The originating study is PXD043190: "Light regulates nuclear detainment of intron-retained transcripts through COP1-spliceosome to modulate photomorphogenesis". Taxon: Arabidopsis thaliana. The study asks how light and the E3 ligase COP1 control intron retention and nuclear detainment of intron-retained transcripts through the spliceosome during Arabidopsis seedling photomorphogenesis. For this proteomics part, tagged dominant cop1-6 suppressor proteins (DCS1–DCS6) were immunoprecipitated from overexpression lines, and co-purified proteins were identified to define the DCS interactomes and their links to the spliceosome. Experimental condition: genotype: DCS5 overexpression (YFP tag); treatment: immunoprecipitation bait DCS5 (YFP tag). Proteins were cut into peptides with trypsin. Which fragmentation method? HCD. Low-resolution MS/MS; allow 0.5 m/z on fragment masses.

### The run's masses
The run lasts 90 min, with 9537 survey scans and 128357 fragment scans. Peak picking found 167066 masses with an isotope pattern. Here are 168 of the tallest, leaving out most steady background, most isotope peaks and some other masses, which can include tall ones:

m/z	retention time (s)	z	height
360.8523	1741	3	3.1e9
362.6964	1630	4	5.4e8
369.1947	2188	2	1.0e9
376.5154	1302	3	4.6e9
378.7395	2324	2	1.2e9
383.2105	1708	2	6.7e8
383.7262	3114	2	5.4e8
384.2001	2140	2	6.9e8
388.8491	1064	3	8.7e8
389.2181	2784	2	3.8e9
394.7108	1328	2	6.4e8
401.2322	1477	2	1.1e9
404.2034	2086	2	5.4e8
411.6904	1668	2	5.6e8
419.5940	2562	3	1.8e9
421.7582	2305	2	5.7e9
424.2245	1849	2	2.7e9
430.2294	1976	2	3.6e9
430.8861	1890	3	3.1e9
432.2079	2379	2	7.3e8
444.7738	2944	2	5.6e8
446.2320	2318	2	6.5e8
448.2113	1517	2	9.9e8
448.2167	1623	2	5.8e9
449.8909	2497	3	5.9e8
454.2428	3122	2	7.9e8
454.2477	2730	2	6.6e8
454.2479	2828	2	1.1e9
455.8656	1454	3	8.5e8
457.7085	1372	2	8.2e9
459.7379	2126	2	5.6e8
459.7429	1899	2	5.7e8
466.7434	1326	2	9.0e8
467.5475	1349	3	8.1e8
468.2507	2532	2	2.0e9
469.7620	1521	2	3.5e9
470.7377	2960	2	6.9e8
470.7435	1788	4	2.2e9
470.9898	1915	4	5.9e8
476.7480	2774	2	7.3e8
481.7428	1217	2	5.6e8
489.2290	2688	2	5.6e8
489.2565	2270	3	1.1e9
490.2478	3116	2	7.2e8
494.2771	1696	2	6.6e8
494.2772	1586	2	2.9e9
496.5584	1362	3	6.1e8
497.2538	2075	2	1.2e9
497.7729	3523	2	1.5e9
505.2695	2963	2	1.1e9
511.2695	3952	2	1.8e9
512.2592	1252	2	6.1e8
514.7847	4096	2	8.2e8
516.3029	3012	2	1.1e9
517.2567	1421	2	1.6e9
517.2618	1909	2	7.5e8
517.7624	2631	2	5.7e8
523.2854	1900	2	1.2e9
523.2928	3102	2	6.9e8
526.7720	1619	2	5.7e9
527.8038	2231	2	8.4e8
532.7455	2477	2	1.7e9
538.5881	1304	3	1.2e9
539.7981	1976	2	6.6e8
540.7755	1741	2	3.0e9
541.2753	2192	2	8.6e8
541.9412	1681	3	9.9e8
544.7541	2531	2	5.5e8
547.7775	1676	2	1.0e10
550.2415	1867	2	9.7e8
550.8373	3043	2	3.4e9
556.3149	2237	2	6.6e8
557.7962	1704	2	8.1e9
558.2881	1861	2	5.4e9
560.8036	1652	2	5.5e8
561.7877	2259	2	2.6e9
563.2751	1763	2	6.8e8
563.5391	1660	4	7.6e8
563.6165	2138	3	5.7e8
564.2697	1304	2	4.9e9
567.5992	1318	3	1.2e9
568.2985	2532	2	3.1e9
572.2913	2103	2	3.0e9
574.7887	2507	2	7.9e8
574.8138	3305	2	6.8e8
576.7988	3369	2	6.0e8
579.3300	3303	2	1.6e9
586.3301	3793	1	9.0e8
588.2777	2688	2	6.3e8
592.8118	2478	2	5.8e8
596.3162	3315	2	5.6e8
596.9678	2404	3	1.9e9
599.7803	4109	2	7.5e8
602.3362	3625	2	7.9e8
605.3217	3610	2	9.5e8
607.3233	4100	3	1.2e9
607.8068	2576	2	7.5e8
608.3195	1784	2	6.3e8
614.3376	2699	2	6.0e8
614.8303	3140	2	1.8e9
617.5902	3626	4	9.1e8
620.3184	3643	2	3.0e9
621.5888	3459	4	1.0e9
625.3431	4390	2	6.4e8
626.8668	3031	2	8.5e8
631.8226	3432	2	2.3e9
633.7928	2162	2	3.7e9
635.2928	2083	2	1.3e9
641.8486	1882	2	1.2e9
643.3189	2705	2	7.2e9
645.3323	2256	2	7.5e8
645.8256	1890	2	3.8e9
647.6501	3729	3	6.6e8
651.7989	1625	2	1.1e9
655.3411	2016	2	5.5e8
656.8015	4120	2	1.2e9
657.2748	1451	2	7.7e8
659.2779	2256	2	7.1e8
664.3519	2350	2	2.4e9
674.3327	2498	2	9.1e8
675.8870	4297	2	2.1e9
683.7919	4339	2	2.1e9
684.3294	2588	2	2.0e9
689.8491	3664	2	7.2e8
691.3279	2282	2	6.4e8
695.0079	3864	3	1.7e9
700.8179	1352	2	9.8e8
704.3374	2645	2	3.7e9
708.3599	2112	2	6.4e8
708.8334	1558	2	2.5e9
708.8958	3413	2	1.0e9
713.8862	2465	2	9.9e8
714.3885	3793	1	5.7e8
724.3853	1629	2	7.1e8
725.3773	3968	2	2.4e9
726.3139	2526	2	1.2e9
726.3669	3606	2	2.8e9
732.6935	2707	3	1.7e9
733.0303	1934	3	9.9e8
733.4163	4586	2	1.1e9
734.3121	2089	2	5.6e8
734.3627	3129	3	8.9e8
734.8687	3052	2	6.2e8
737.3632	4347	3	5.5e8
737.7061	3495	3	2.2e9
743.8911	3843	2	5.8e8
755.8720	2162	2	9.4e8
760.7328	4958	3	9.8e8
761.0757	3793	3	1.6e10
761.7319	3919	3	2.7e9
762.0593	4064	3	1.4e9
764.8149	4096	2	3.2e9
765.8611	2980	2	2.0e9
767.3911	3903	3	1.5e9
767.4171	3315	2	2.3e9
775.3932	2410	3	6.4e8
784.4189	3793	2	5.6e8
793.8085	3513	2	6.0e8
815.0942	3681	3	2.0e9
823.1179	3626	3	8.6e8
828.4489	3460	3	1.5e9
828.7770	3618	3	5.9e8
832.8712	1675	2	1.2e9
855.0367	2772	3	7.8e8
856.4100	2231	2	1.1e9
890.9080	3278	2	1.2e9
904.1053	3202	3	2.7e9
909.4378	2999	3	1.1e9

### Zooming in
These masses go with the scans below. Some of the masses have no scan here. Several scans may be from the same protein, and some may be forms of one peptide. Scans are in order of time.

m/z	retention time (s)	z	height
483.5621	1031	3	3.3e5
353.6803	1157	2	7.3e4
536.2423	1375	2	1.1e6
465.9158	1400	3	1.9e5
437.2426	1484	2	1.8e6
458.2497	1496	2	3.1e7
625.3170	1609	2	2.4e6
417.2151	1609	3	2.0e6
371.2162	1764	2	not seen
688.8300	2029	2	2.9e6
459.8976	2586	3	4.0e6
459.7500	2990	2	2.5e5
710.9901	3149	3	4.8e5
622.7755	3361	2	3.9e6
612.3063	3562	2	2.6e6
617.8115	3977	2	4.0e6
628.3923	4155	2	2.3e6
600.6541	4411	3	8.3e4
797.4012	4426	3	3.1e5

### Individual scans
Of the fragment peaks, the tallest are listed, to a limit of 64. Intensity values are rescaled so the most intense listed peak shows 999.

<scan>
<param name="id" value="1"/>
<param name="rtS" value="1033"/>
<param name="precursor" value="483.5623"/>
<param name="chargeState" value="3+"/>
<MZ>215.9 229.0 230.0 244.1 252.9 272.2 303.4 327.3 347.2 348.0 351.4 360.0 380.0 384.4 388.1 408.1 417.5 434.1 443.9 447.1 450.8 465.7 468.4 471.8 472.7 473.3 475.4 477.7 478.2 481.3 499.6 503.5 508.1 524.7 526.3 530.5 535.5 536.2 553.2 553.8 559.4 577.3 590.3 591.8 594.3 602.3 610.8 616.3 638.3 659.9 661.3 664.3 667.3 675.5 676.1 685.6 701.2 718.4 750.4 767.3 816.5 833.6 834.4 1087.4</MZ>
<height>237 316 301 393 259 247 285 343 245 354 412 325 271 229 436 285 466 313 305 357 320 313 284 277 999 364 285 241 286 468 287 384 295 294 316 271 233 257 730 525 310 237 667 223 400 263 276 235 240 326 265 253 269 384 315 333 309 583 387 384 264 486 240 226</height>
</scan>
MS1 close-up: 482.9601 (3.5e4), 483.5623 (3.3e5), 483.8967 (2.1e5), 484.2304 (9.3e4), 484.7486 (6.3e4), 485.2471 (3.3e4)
Candidate peptides:
  GGNDGSQDQSSLKR (firm, 99%)
Ion assignments:
229.0,b3
303.4,y2
417.5,y7^2+
477.7,precursor-H2O^3+
481.3,y8^2+
503.5,y4
524.7,y9^2+
553.2,y10^2+
590.3,y5
610.8,y11^2+
616.3,b7
638.3,b13^2+
718.4,y6
833.6,y7
834.4,y7 M+1

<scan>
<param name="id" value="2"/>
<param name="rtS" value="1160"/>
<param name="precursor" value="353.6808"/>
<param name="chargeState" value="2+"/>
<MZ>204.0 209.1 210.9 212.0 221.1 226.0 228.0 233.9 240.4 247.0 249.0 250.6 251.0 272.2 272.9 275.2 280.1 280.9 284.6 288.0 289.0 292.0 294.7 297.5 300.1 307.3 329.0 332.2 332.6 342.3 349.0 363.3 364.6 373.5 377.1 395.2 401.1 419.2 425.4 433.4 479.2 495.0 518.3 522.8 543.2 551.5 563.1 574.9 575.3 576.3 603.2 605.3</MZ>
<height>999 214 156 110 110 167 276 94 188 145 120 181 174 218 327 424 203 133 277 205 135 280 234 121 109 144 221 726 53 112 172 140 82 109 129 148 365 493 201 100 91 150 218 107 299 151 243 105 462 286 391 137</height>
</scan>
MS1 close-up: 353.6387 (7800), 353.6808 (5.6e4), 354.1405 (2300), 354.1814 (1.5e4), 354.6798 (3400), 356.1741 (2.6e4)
Candidate peptides:
  MGVSGAGK (firm, 99%)
Ion assignments:
204.0,y2
275.2,y3
288.0,b3
332.2,y4
419.2,y5
518.3,y6
575.3,y7

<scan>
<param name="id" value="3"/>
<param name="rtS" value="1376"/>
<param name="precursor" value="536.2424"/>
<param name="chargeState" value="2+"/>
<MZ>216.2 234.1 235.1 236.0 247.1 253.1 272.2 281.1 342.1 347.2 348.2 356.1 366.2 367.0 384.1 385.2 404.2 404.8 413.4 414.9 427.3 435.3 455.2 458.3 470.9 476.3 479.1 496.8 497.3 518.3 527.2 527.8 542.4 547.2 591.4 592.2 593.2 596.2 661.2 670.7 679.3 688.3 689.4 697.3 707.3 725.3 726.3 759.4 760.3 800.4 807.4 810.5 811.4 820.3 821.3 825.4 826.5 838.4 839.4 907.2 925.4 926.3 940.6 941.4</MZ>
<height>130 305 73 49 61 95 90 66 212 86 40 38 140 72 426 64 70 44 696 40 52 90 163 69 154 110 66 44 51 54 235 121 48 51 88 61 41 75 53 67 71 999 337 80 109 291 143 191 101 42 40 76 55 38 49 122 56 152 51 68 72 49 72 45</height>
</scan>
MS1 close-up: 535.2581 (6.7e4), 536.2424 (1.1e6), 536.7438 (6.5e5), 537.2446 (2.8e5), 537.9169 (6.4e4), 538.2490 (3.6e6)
Candidate peptides:
  MDHPDEISK (firm, 99%)
Ion assignments:
216.2,y2-H2O
234.1,y2
247.1,b2
347.2,y3
356.1,a3
366.2,b3-H2O
384.1,b3
385.2,b3 M+1
413.4,y7^2+
458.3,y4-H2O
470.9,y8^2+
476.3,y4
527.2,precursor-H2O^2+
591.4,y5
596.2,b5
688.3,y6
689.4,y6 M+1
707.3,b6-H2O
725.3,b6
726.3,b6 M+1
807.4,y7-H2O
820.3,b7-H2O
825.4,y7
826.5,y7 M+1
838.4,b7
839.4,b7 M+1
925.4,b8
926.3,b8 M+1
940.6,y8
941.4,y8 M+1

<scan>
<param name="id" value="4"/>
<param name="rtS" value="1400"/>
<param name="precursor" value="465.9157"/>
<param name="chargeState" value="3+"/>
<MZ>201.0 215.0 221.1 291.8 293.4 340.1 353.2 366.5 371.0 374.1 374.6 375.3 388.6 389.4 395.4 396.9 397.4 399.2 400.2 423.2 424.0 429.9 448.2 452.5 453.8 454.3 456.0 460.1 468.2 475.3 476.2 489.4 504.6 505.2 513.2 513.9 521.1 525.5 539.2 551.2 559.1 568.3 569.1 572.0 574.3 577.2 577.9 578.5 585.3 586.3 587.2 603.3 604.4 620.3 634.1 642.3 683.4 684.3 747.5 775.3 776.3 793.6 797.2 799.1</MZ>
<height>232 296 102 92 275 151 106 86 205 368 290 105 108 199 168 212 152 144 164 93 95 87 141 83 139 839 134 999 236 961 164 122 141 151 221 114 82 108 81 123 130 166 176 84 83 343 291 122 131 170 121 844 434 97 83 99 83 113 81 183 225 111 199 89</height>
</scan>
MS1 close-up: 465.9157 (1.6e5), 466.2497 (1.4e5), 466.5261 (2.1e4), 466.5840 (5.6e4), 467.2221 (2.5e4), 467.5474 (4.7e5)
Candidate peptides:
  ELKDLGHQTAQR (firm, 99%)
Ion assignments:
215.0,a2
353.2,b3-H2O
371.0,y6^2+ or b3
374.1,y3
397.4,b7^2+
399.2,y7^2+
456.0,y8^2+
460.1,precursor-H2O^3+
468.2,b4-H2O
475.3,y4
476.2,y4 M+1
513.2,y9^2+
577.2,y10^2+
603.3,y5
604.4,y5 M+1
634.1,y11^2+
797.2,y7

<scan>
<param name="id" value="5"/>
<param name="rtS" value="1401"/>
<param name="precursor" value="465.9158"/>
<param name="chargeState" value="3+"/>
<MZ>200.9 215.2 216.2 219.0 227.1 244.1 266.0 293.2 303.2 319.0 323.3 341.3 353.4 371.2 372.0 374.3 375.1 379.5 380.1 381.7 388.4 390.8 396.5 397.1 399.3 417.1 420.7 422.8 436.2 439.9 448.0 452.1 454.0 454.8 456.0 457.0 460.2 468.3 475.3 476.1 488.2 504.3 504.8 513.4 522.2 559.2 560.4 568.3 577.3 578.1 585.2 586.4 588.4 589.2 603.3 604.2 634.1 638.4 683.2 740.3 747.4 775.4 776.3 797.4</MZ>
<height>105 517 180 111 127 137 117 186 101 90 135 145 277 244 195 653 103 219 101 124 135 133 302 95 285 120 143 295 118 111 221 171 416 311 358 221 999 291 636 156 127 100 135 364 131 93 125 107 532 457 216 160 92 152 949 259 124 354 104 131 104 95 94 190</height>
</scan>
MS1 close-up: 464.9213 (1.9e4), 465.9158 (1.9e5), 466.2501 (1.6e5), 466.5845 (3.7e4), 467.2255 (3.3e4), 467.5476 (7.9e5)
The same precursor as scan 4 and at about the same time. The peaks in common include that scan's y4, y5, y7, y7^2+, y8^2+, y9^2+, y10^2+ and y11^2+.
Candidate peptides:
  ELKDLGHQTAQR (firm, 99%)
Ion assignments:
215.2,a2
303.2,y2
371.2,b3
374.3,y3
375.1,y3 M+1
399.3,y7^2+
456.0,y8^2+
460.2,precursor-H2O^3+
475.3,y4
476.1,y4 M+1
513.4,y9^2+
577.3,y10^2+
603.3,y5
604.2,y5 M+1
634.1,y11^2+
740.3,y6
775.4,b7-H2O
797.4,y7

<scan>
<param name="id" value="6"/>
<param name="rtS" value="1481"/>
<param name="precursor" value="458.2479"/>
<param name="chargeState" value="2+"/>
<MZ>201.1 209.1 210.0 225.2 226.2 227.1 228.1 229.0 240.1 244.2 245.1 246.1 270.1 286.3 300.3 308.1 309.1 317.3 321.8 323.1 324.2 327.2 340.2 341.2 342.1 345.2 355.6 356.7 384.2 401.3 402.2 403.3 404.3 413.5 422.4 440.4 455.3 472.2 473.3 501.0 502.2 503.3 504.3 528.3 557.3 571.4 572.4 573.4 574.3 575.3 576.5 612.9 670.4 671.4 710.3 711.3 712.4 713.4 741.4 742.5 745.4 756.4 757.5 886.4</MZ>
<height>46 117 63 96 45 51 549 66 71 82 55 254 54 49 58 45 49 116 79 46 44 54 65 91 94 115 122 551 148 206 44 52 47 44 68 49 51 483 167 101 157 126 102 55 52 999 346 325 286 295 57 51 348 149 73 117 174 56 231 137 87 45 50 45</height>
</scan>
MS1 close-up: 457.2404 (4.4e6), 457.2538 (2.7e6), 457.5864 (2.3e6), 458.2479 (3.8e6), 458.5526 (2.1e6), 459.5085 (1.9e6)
Candidate peptides:
  NIIDDVAR (fair, 80%)
Ion assignments:
228.1,b2
246.1,y2
327.2,y3-H2O
341.2,b3
345.2,y3
401.3,y7^2+
557.3,y5-H2O
571.4,b5
572.4,b5 M+1
575.3,y5
576.5,y5 M+1
670.4,b6
741.4,b7
742.5,b7 M+1

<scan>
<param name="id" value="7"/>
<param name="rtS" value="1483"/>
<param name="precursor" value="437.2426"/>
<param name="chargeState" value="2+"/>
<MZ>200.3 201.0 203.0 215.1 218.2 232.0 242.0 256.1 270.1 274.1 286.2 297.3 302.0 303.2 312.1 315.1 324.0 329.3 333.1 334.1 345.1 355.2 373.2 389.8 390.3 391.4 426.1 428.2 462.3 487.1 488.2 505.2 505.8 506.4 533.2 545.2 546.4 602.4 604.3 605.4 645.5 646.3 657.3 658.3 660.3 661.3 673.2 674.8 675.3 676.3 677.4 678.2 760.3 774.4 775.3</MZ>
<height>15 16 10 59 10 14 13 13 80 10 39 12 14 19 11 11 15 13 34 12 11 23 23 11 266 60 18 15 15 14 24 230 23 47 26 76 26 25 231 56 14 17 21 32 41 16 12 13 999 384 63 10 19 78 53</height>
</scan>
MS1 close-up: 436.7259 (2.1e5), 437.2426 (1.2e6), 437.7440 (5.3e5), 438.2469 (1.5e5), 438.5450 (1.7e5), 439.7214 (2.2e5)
Candidate peptides:
  VVAVDSAGR (firm, 99%)
Ion assignments:
215.1,y2-NH3
270.1,b3
286.2,y3-NH3
373.2,y4-NH3
390.3,y4
391.4,y4 M+1
488.2,y5-NH3
505.2,y5
604.3,y6
605.4,y6 M+1
657.3,y7-H2O
658.3,y7-NH3
675.3,y7
676.3,y7 M+1
774.4,y8

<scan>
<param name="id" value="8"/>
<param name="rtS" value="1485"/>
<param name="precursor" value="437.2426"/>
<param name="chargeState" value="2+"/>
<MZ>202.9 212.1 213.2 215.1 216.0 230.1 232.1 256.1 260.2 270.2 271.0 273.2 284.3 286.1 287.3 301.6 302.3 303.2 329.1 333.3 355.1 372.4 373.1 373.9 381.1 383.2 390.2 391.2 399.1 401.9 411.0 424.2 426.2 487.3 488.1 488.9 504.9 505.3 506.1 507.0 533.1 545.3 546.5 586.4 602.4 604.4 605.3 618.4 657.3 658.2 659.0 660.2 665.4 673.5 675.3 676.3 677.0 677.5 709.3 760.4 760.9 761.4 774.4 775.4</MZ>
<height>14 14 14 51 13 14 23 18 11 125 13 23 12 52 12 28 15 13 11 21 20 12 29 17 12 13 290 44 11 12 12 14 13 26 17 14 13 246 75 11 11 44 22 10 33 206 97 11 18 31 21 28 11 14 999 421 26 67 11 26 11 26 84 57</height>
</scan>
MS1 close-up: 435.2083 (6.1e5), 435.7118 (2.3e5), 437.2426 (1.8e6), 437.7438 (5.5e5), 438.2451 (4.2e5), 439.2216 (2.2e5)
The same precursor as scan 7 and at about the same time. The peaks in common include that scan's b3, y4, y5, y6, y7 and y8.
Candidate peptides:
  VVAVDSAGR (firm, 99%)
Ion assignments:
215.1,y2-NH3
232.1,y2
270.2,b3
286.1,y3-NH3
390.2,y4
391.2,y4 M+1
487.3,y5-H2O
505.3,y5
506.1,y5 M+1
604.4,y6
605.3,y6 M+1
675.3,y7
676.3,y7 M+1
774.4,y8

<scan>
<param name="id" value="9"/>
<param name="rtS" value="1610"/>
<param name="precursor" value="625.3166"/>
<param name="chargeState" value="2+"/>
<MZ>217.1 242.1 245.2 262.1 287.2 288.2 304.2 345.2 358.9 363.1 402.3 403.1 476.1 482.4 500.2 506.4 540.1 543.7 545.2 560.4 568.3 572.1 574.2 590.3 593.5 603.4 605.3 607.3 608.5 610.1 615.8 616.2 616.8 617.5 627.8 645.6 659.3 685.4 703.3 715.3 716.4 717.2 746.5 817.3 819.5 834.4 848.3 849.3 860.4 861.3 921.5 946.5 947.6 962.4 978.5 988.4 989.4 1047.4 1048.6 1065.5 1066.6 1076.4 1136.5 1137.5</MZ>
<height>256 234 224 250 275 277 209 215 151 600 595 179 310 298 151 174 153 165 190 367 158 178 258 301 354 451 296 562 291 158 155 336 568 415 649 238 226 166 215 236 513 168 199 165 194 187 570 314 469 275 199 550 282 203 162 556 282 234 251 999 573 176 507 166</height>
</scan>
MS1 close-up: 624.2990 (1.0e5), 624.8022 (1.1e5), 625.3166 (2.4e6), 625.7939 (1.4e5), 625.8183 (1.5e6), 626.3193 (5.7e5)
Candidate peptides:
  FRETAAGDNLR (firm, 99%)
Ion assignments:
287.2,b2-NH3
288.2,y2
304.2,b2
402.3,y3
403.1,y3 M+1
506.4,a4
574.2,y5
605.3,b5
616.2,precursor-H2O^2+
659.3,b6-NH3
715.3,b7-H2O
716.4,y7
817.3,y8
848.3,b8
849.3,b8 M+1
946.5,y9
947.6,y9 M+1
962.4,b9

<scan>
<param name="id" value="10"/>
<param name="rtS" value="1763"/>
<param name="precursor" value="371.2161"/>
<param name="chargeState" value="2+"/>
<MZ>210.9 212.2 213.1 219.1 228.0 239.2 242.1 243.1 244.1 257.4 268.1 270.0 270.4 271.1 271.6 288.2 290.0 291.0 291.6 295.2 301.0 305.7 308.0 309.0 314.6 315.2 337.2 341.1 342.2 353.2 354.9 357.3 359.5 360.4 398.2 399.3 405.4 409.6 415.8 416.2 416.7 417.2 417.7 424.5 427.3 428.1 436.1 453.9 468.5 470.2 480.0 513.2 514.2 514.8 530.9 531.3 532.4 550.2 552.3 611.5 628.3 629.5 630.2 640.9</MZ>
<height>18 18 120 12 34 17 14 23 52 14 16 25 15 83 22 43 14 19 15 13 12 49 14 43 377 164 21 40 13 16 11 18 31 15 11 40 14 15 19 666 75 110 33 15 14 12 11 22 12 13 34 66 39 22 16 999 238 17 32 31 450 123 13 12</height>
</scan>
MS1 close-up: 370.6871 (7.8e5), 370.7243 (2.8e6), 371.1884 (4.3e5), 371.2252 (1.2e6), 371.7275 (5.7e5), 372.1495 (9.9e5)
Candidate peptides:
  IPDGAIR (firm, 99%)
Ion assignments:
288.2,y2
314.6,y6^2+
399.3,y4-NH3
416.2,y4
513.2,y5-H2O
531.3,y5
532.4,y5 M+1
628.3,y6
629.5,y6 M+1

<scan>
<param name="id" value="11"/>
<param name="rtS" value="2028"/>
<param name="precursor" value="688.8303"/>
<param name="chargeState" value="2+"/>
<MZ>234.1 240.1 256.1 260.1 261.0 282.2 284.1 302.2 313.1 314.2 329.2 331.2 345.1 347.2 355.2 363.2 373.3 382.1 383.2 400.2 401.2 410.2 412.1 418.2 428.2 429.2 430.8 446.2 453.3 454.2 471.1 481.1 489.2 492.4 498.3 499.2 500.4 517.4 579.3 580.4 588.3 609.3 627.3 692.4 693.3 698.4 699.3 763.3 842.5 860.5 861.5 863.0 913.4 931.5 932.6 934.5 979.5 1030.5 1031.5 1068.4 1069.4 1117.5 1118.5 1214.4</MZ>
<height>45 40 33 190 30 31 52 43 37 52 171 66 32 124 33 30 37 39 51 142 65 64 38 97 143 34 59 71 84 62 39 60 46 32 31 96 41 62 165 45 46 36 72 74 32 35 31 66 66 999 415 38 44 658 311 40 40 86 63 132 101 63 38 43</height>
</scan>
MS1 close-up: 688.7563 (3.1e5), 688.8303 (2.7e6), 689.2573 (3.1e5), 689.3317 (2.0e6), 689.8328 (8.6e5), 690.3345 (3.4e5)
Candidate peptides:
  SGDSVAPAISEESK (firm, 99%)
Ion assignments:
234.1,y2
260.1,b3
329.2,b4-H2O
345.1,y3-H2O
347.2,b4
363.2,y3
418.2,a5
428.2,b5-H2O
430.8,y8^2+
446.2,b5
489.2,a6
492.4,y4
499.2,b6-H2O
579.3,y5
580.4,y5 M+1
692.4,y6
693.3,y6 M+1
763.3,y7
842.5,y8-H2O
860.5,y8
861.5,y8 M+1
913.4,y9-H2O
931.5,y9
932.6,y9 M+1
1030.5,y10
1031.5,y10 M+1
1117.5,y11
1118.5,y11 M+1

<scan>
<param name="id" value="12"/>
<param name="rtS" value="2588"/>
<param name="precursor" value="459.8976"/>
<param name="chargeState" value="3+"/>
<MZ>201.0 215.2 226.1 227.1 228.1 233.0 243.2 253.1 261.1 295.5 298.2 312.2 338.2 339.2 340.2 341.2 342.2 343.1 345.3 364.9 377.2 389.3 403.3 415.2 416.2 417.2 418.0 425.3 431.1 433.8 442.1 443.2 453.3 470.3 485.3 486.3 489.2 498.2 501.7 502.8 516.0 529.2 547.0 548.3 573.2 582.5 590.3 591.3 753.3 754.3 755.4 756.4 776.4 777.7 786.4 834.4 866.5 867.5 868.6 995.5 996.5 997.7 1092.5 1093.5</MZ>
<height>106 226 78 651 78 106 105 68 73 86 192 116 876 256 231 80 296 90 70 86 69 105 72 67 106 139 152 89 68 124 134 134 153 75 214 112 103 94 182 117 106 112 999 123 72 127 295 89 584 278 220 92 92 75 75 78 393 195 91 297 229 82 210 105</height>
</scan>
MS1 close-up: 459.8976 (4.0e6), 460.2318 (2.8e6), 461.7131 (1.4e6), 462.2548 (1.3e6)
Candidate peptides:
  LTAPEIYHDYR (firm, 99%)
Ion assignments:
215.2,b2
227.1,y3^2+
338.2,y2
377.2,y5^2+
433.8,y6^2+
453.3,y3
498.2,y7^2+
547.0,y8^2+
582.5,y9^2+
590.3,y4
591.3,y4 M+1
753.3,y5
754.3,y5 M+1
866.5,y6
867.5,y6 M+1
995.5,y7
996.5,y7 M+1
1092.5,y8
1093.5,y8 M+1

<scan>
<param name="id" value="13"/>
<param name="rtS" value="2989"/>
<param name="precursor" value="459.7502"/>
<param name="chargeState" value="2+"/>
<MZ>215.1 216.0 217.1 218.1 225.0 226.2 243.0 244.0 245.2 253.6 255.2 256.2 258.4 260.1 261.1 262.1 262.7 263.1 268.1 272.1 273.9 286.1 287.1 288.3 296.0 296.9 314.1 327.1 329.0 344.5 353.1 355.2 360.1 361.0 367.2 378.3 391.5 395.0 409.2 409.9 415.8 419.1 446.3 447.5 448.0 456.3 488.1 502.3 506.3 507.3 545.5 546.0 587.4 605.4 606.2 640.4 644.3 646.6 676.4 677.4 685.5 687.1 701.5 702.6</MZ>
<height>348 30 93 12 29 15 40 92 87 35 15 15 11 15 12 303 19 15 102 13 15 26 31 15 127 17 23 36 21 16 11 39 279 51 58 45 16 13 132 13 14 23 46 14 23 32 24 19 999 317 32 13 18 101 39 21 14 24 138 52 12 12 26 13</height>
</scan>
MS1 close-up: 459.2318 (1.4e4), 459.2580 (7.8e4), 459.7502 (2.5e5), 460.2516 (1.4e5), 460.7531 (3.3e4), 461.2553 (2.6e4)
Candidate peptides:
  ELAVPFDK (firm, 99%)
Ion assignments:
215.1,a2
262.1,y2
296.0,b3-H2O
409.2,y3
506.3,y4
507.3,y4 M+1
605.4,y5
606.2,y5 M+1
676.4,y6
677.4,y6 M+1

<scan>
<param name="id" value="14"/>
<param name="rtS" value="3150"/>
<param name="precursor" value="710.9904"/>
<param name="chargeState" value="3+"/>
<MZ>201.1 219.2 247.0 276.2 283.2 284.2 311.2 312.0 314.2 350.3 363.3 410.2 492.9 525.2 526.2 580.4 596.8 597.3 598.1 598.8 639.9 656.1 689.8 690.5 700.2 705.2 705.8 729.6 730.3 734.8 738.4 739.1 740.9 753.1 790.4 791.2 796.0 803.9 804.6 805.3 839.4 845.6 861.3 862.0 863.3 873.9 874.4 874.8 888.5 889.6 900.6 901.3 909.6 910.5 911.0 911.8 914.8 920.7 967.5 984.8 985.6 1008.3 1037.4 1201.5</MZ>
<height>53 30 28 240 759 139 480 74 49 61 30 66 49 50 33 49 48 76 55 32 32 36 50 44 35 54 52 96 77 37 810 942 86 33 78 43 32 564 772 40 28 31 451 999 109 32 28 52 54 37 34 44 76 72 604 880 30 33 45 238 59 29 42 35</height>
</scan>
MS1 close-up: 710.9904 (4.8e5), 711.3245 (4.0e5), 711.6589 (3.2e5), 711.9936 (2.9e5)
Candidate peptides:
  YFVDMPGEMRDQGVTETR (firm, 99%)
Ion assignments:
276.2,y2
283.2,a2
311.2,b2
410.2,b3
525.2,b4
596.8,y10^2+
689.8,y12^2+
729.6,y13-H2O^2+
738.4,y13^2+
790.4,y7
791.2,y7 M+1
803.9,y14^2+
861.3,y15^2+
911.0,y16^2+
984.8,y17^2+

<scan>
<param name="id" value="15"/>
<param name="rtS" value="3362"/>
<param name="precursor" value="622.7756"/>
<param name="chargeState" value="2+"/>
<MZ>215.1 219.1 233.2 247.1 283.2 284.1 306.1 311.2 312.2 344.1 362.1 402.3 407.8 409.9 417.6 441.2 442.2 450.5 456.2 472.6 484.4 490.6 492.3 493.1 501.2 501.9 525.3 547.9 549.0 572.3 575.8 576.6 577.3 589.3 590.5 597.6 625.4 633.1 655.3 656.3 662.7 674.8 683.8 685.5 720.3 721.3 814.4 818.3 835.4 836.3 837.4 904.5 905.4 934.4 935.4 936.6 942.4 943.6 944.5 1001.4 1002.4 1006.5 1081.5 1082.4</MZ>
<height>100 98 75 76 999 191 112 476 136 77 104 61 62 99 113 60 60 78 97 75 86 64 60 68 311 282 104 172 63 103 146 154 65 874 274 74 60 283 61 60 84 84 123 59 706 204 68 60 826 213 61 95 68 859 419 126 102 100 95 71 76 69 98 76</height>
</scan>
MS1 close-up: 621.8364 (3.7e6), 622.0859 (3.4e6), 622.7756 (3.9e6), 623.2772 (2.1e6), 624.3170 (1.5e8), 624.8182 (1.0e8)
Candidate peptides:
  YFVDMPGEMR (firm, 99%)
Ion assignments:
283.2,a2
306.1,y2
311.2,b2
492.3,y4
525.3,b4
572.3,y5-NH3
589.3,y5
656.3,b5
720.3,y6
721.3,y6 M+1
818.3,y7-NH3
835.4,y7
836.3,y7 M+1
934.4,y8
935.4,y8 M+1
1081.5,y9
1082.4,y9 M+1

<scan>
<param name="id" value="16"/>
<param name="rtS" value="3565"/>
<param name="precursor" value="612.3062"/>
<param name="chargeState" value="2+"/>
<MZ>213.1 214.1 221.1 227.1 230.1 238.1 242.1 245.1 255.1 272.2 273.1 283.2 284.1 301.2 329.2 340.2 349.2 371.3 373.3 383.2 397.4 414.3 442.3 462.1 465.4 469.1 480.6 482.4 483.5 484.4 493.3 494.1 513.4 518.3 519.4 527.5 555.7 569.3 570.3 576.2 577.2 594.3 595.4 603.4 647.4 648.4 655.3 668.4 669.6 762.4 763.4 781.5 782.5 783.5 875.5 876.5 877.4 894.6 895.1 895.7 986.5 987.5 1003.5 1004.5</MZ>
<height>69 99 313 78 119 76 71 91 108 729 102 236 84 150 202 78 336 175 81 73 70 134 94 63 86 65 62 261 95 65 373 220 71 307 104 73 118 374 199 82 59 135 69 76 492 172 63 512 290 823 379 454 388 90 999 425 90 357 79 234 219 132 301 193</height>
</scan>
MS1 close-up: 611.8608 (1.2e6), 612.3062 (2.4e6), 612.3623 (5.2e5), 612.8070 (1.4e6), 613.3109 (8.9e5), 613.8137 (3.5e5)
Candidate peptides:
  GYQLDEFVPR (firm, 99%)
Ion assignments:
221.1,b2
255.1,y2-NH3
272.2,y2
349.2,b3
371.3,y3
462.1,b4
518.3,y4
519.4,y4 M+1
577.2,b5
603.4,precursor-H2O^2+
647.4,y5
648.4,y5 M+1
762.4,y6
763.4,y6 M+1
875.5,y7
876.5,y7 M+1
986.5,y8-NH3
987.5,y8-NH3 M+1
1003.5,y8
1004.5,y8 M+1

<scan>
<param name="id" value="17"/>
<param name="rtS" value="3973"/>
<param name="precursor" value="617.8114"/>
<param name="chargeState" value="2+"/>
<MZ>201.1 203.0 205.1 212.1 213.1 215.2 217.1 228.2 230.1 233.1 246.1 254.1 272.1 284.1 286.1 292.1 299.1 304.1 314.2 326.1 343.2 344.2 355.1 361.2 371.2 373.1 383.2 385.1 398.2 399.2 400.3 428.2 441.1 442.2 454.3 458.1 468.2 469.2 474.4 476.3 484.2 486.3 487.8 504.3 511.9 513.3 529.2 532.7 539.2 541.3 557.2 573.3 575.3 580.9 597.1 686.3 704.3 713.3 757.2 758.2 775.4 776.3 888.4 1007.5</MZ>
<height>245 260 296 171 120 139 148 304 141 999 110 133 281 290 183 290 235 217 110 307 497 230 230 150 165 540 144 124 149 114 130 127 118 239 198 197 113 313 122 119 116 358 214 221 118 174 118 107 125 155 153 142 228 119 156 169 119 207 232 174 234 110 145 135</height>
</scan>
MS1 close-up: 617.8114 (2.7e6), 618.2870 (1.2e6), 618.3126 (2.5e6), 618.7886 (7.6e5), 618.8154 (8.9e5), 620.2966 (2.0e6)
Candidate peptides:
  SDTSLAEAVQTL (firm, 99%)
Ion assignments:
203.0,b2
215.2,y2-H2O
233.1,y2
286.1,b3-H2O
304.1,b3
343.2,y3-H2O
361.2,y3
373.1,b4-H2O
476.3,a5
486.3,b5-H2O
504.3,b5
513.3,y5-H2O
557.2,b6-H2O
575.3,b6
686.3,b7-H2O
704.3,b7
775.4,b8
776.3,b8 M+1

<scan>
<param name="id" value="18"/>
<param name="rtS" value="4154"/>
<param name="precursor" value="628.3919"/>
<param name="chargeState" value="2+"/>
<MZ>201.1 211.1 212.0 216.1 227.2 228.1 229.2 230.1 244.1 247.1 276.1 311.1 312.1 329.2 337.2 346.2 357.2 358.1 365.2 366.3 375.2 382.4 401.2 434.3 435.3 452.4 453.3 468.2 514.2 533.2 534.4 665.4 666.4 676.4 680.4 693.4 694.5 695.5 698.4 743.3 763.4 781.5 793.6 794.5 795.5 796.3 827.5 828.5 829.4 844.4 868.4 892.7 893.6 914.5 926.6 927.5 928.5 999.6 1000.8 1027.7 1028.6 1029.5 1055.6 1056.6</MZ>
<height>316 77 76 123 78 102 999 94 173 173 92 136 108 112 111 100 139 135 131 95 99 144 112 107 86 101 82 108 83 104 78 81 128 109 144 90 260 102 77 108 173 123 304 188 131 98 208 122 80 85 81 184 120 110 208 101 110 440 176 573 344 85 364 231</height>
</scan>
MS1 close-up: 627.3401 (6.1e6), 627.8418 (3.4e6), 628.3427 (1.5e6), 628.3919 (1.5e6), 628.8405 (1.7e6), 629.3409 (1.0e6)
Candidate peptides:
  VTYVVRPVLPL (firm, 99%)
Ion assignments:
201.1,b2
211.1,y2-H2O
229.2,y2
346.2,b3-H2O
694.5,y6
695.5,y6 M+1
793.6,y7
794.5,y7 M+1
892.7,y8
893.6,y8 M+1
914.5,b8
999.6,a9
1027.7,b9
1028.6,b9 M+1
1055.6,y9
1056.6,y9 M+1

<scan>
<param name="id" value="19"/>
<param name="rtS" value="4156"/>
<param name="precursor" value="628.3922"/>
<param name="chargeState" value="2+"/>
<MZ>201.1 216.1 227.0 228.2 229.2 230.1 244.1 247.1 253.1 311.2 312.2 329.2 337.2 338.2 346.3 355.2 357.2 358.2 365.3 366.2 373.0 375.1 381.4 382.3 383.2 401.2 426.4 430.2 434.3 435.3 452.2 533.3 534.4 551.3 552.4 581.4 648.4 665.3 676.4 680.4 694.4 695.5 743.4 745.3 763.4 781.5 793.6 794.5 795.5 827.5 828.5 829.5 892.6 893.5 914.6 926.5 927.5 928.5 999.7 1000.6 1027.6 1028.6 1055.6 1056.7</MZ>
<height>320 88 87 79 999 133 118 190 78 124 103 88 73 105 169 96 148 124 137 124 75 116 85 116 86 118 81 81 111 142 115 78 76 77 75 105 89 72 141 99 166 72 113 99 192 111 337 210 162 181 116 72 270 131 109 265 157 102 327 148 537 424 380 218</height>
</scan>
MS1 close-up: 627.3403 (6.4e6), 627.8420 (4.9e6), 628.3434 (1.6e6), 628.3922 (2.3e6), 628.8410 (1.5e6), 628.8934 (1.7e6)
Same precursor as scan 18 and at about the same time. Recurring here: scan 18's b2, b8, b9, y2, y6, y7, y8 and y9.
Candidate peptides:
  VTYVVRPVLPL (firm, 99%)
Ion assignments:
201.1,b2
229.2,y2
346.3,b3-H2O
435.3,a4
694.4,y6
695.5,y6 M+1
793.6,y7
794.5,y7 M+1
892.6,y8
893.5,y8 M+1
914.6,b8
999.7,a9
1027.6,b9
1028.6,b9 M+1
1055.6,y9
1056.7,y9 M+1

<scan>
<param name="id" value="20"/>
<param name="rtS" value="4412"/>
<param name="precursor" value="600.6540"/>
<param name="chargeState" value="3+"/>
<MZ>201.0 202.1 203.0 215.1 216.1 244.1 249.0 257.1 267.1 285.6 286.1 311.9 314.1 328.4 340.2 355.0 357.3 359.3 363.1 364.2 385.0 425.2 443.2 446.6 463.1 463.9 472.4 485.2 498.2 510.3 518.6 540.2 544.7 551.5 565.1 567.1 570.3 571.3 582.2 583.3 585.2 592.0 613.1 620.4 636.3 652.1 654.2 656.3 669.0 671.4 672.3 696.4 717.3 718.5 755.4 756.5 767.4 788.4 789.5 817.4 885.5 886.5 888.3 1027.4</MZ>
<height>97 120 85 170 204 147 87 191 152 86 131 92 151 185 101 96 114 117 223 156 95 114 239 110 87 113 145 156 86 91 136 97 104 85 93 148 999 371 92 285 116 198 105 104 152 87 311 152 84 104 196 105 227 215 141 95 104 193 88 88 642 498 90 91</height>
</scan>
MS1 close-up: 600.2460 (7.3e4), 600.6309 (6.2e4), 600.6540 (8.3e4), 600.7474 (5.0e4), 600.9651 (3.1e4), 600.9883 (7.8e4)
Candidate peptides:
  SNINEILMPAFPGQLR (good, 90%)
Ion assignments:
202.1,b2
443.2,y8^2+
540.2,b5-H2O
570.3,y5
571.3,y5 M+1
654.2,b6-NH3
671.4,b6
717.3,y6
767.4,b7-NH3
788.4,y7
789.5,y7 M+1
885.5,y8

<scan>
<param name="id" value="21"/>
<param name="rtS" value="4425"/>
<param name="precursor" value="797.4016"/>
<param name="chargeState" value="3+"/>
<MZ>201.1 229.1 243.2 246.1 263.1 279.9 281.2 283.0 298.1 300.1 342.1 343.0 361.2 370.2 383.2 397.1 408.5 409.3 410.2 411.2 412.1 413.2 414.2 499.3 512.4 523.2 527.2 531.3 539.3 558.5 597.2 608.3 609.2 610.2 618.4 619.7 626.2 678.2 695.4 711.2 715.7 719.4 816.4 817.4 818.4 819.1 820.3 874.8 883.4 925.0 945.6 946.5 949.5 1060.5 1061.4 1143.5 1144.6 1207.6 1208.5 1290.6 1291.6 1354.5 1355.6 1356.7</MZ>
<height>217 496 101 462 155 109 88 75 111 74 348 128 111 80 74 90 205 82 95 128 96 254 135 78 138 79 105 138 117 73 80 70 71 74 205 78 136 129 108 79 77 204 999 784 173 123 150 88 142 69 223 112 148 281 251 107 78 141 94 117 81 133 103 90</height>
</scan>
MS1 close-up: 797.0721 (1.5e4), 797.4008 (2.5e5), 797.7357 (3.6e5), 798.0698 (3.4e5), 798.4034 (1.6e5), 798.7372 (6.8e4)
Candidate peptides:
  VELVANPSIIFM(ox)DEPTSGLDAR (good, 85%)
  VELVANPSILFM(ox)DEPTSGLDAR (speculative, 15%)
Ion assignments under the best match:
201.1,a2
229.1,b2
246.1,y2
342.1,b3
361.2,y3
413.2,a4
512.4,b5
531.3,y5
608.3,b6-H2O
609.2,b6-NH3
618.4,y6
626.2,b6
678.2,y12^2+
695.4,a7
719.4,y7
816.4,y8
883.4,y16^2+
945.6,y9
946.5,y9 M+1
1060.5,y10
1207.6,y11
1208.5,y11 M+1
1354.5,y12
1355.6,y12 M+1

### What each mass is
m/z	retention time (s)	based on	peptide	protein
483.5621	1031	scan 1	GGNDGSQDQSSLKR	UGGT
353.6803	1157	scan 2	MGVSGAGK	ABCG36 (or a close relative)
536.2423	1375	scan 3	MDHPDEISK	VAMP722 (or a close relative)
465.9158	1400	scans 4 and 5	ELKDLGHQTAQR	UGGT
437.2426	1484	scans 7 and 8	VVAVDSAGR	VAMP722 (or a close relative)
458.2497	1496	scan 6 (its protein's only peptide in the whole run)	NIIDDVAR (uncertain)	Protein kinase superfamily protein (F4JNP7), if the peptide is right (rests on one peptide)
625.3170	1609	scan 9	FRETAAGDNLR	UGGT
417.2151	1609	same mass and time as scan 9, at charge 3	FRETAAGDNLR	UGGT
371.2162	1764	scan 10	IPDGAIR	UGGT
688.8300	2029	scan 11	SGDSVAPAISEESK	At1g06690
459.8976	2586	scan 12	LTAPEIYHDYR	KING1
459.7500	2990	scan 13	ELAVPFDK	ABCG36
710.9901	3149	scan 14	YFVDMPGEMRDQGVTETR	ABCG36
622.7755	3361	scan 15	YFVDMPGEMR	ABCG36
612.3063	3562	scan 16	GYQLDEFVPR	ABCG36
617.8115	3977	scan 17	SDTSLAEAVQTL	KING1
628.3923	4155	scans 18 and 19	VTYVVRPVLPL	UGGT
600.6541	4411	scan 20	SNINEILMPAFPGQLR	UGGT
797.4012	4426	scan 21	VELVANPSIIFM(ox)DEPTSGLDAR	ABCG36 (or a close relative)

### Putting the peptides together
- Scans 1, 4, 5, 9, 10, 18, 19 and 20: 6 peptides of UDP-glucose:glycoprotein glucosyltransferase (UGGT, Q0WL80). These scans cover residues 222-232, 331-342, 430-436, 476-491, 1207-1220 and 1470-1480 of its 1613 residues.
- Scans 2, 13, 14, 15, 16 and 21: 6 peptides of ABC transporter G family member 36 (ABCG36, Q9XIE2). These scans cover residues 235-244, 496-503, 874-891, 911-918 and 1031-1052 of its 1469 residues. 2 of the peptides could also come from a close relative.
- Scans 3, 7 and 8: 2 peptides of Vesicle-associated membrane protein 722 (VAMP722, P47192). These scans cover residues 67-75 and 122-130 of its 221 residues. Each could also come from a close relative.
- Scans 12 and 17: 2 peptides of SNF1-related protein kinase regulatory subunit gamma-1 (KING1, Q8LBB2). These scans cover residues 74-85 and 315-325 of its 424 residues.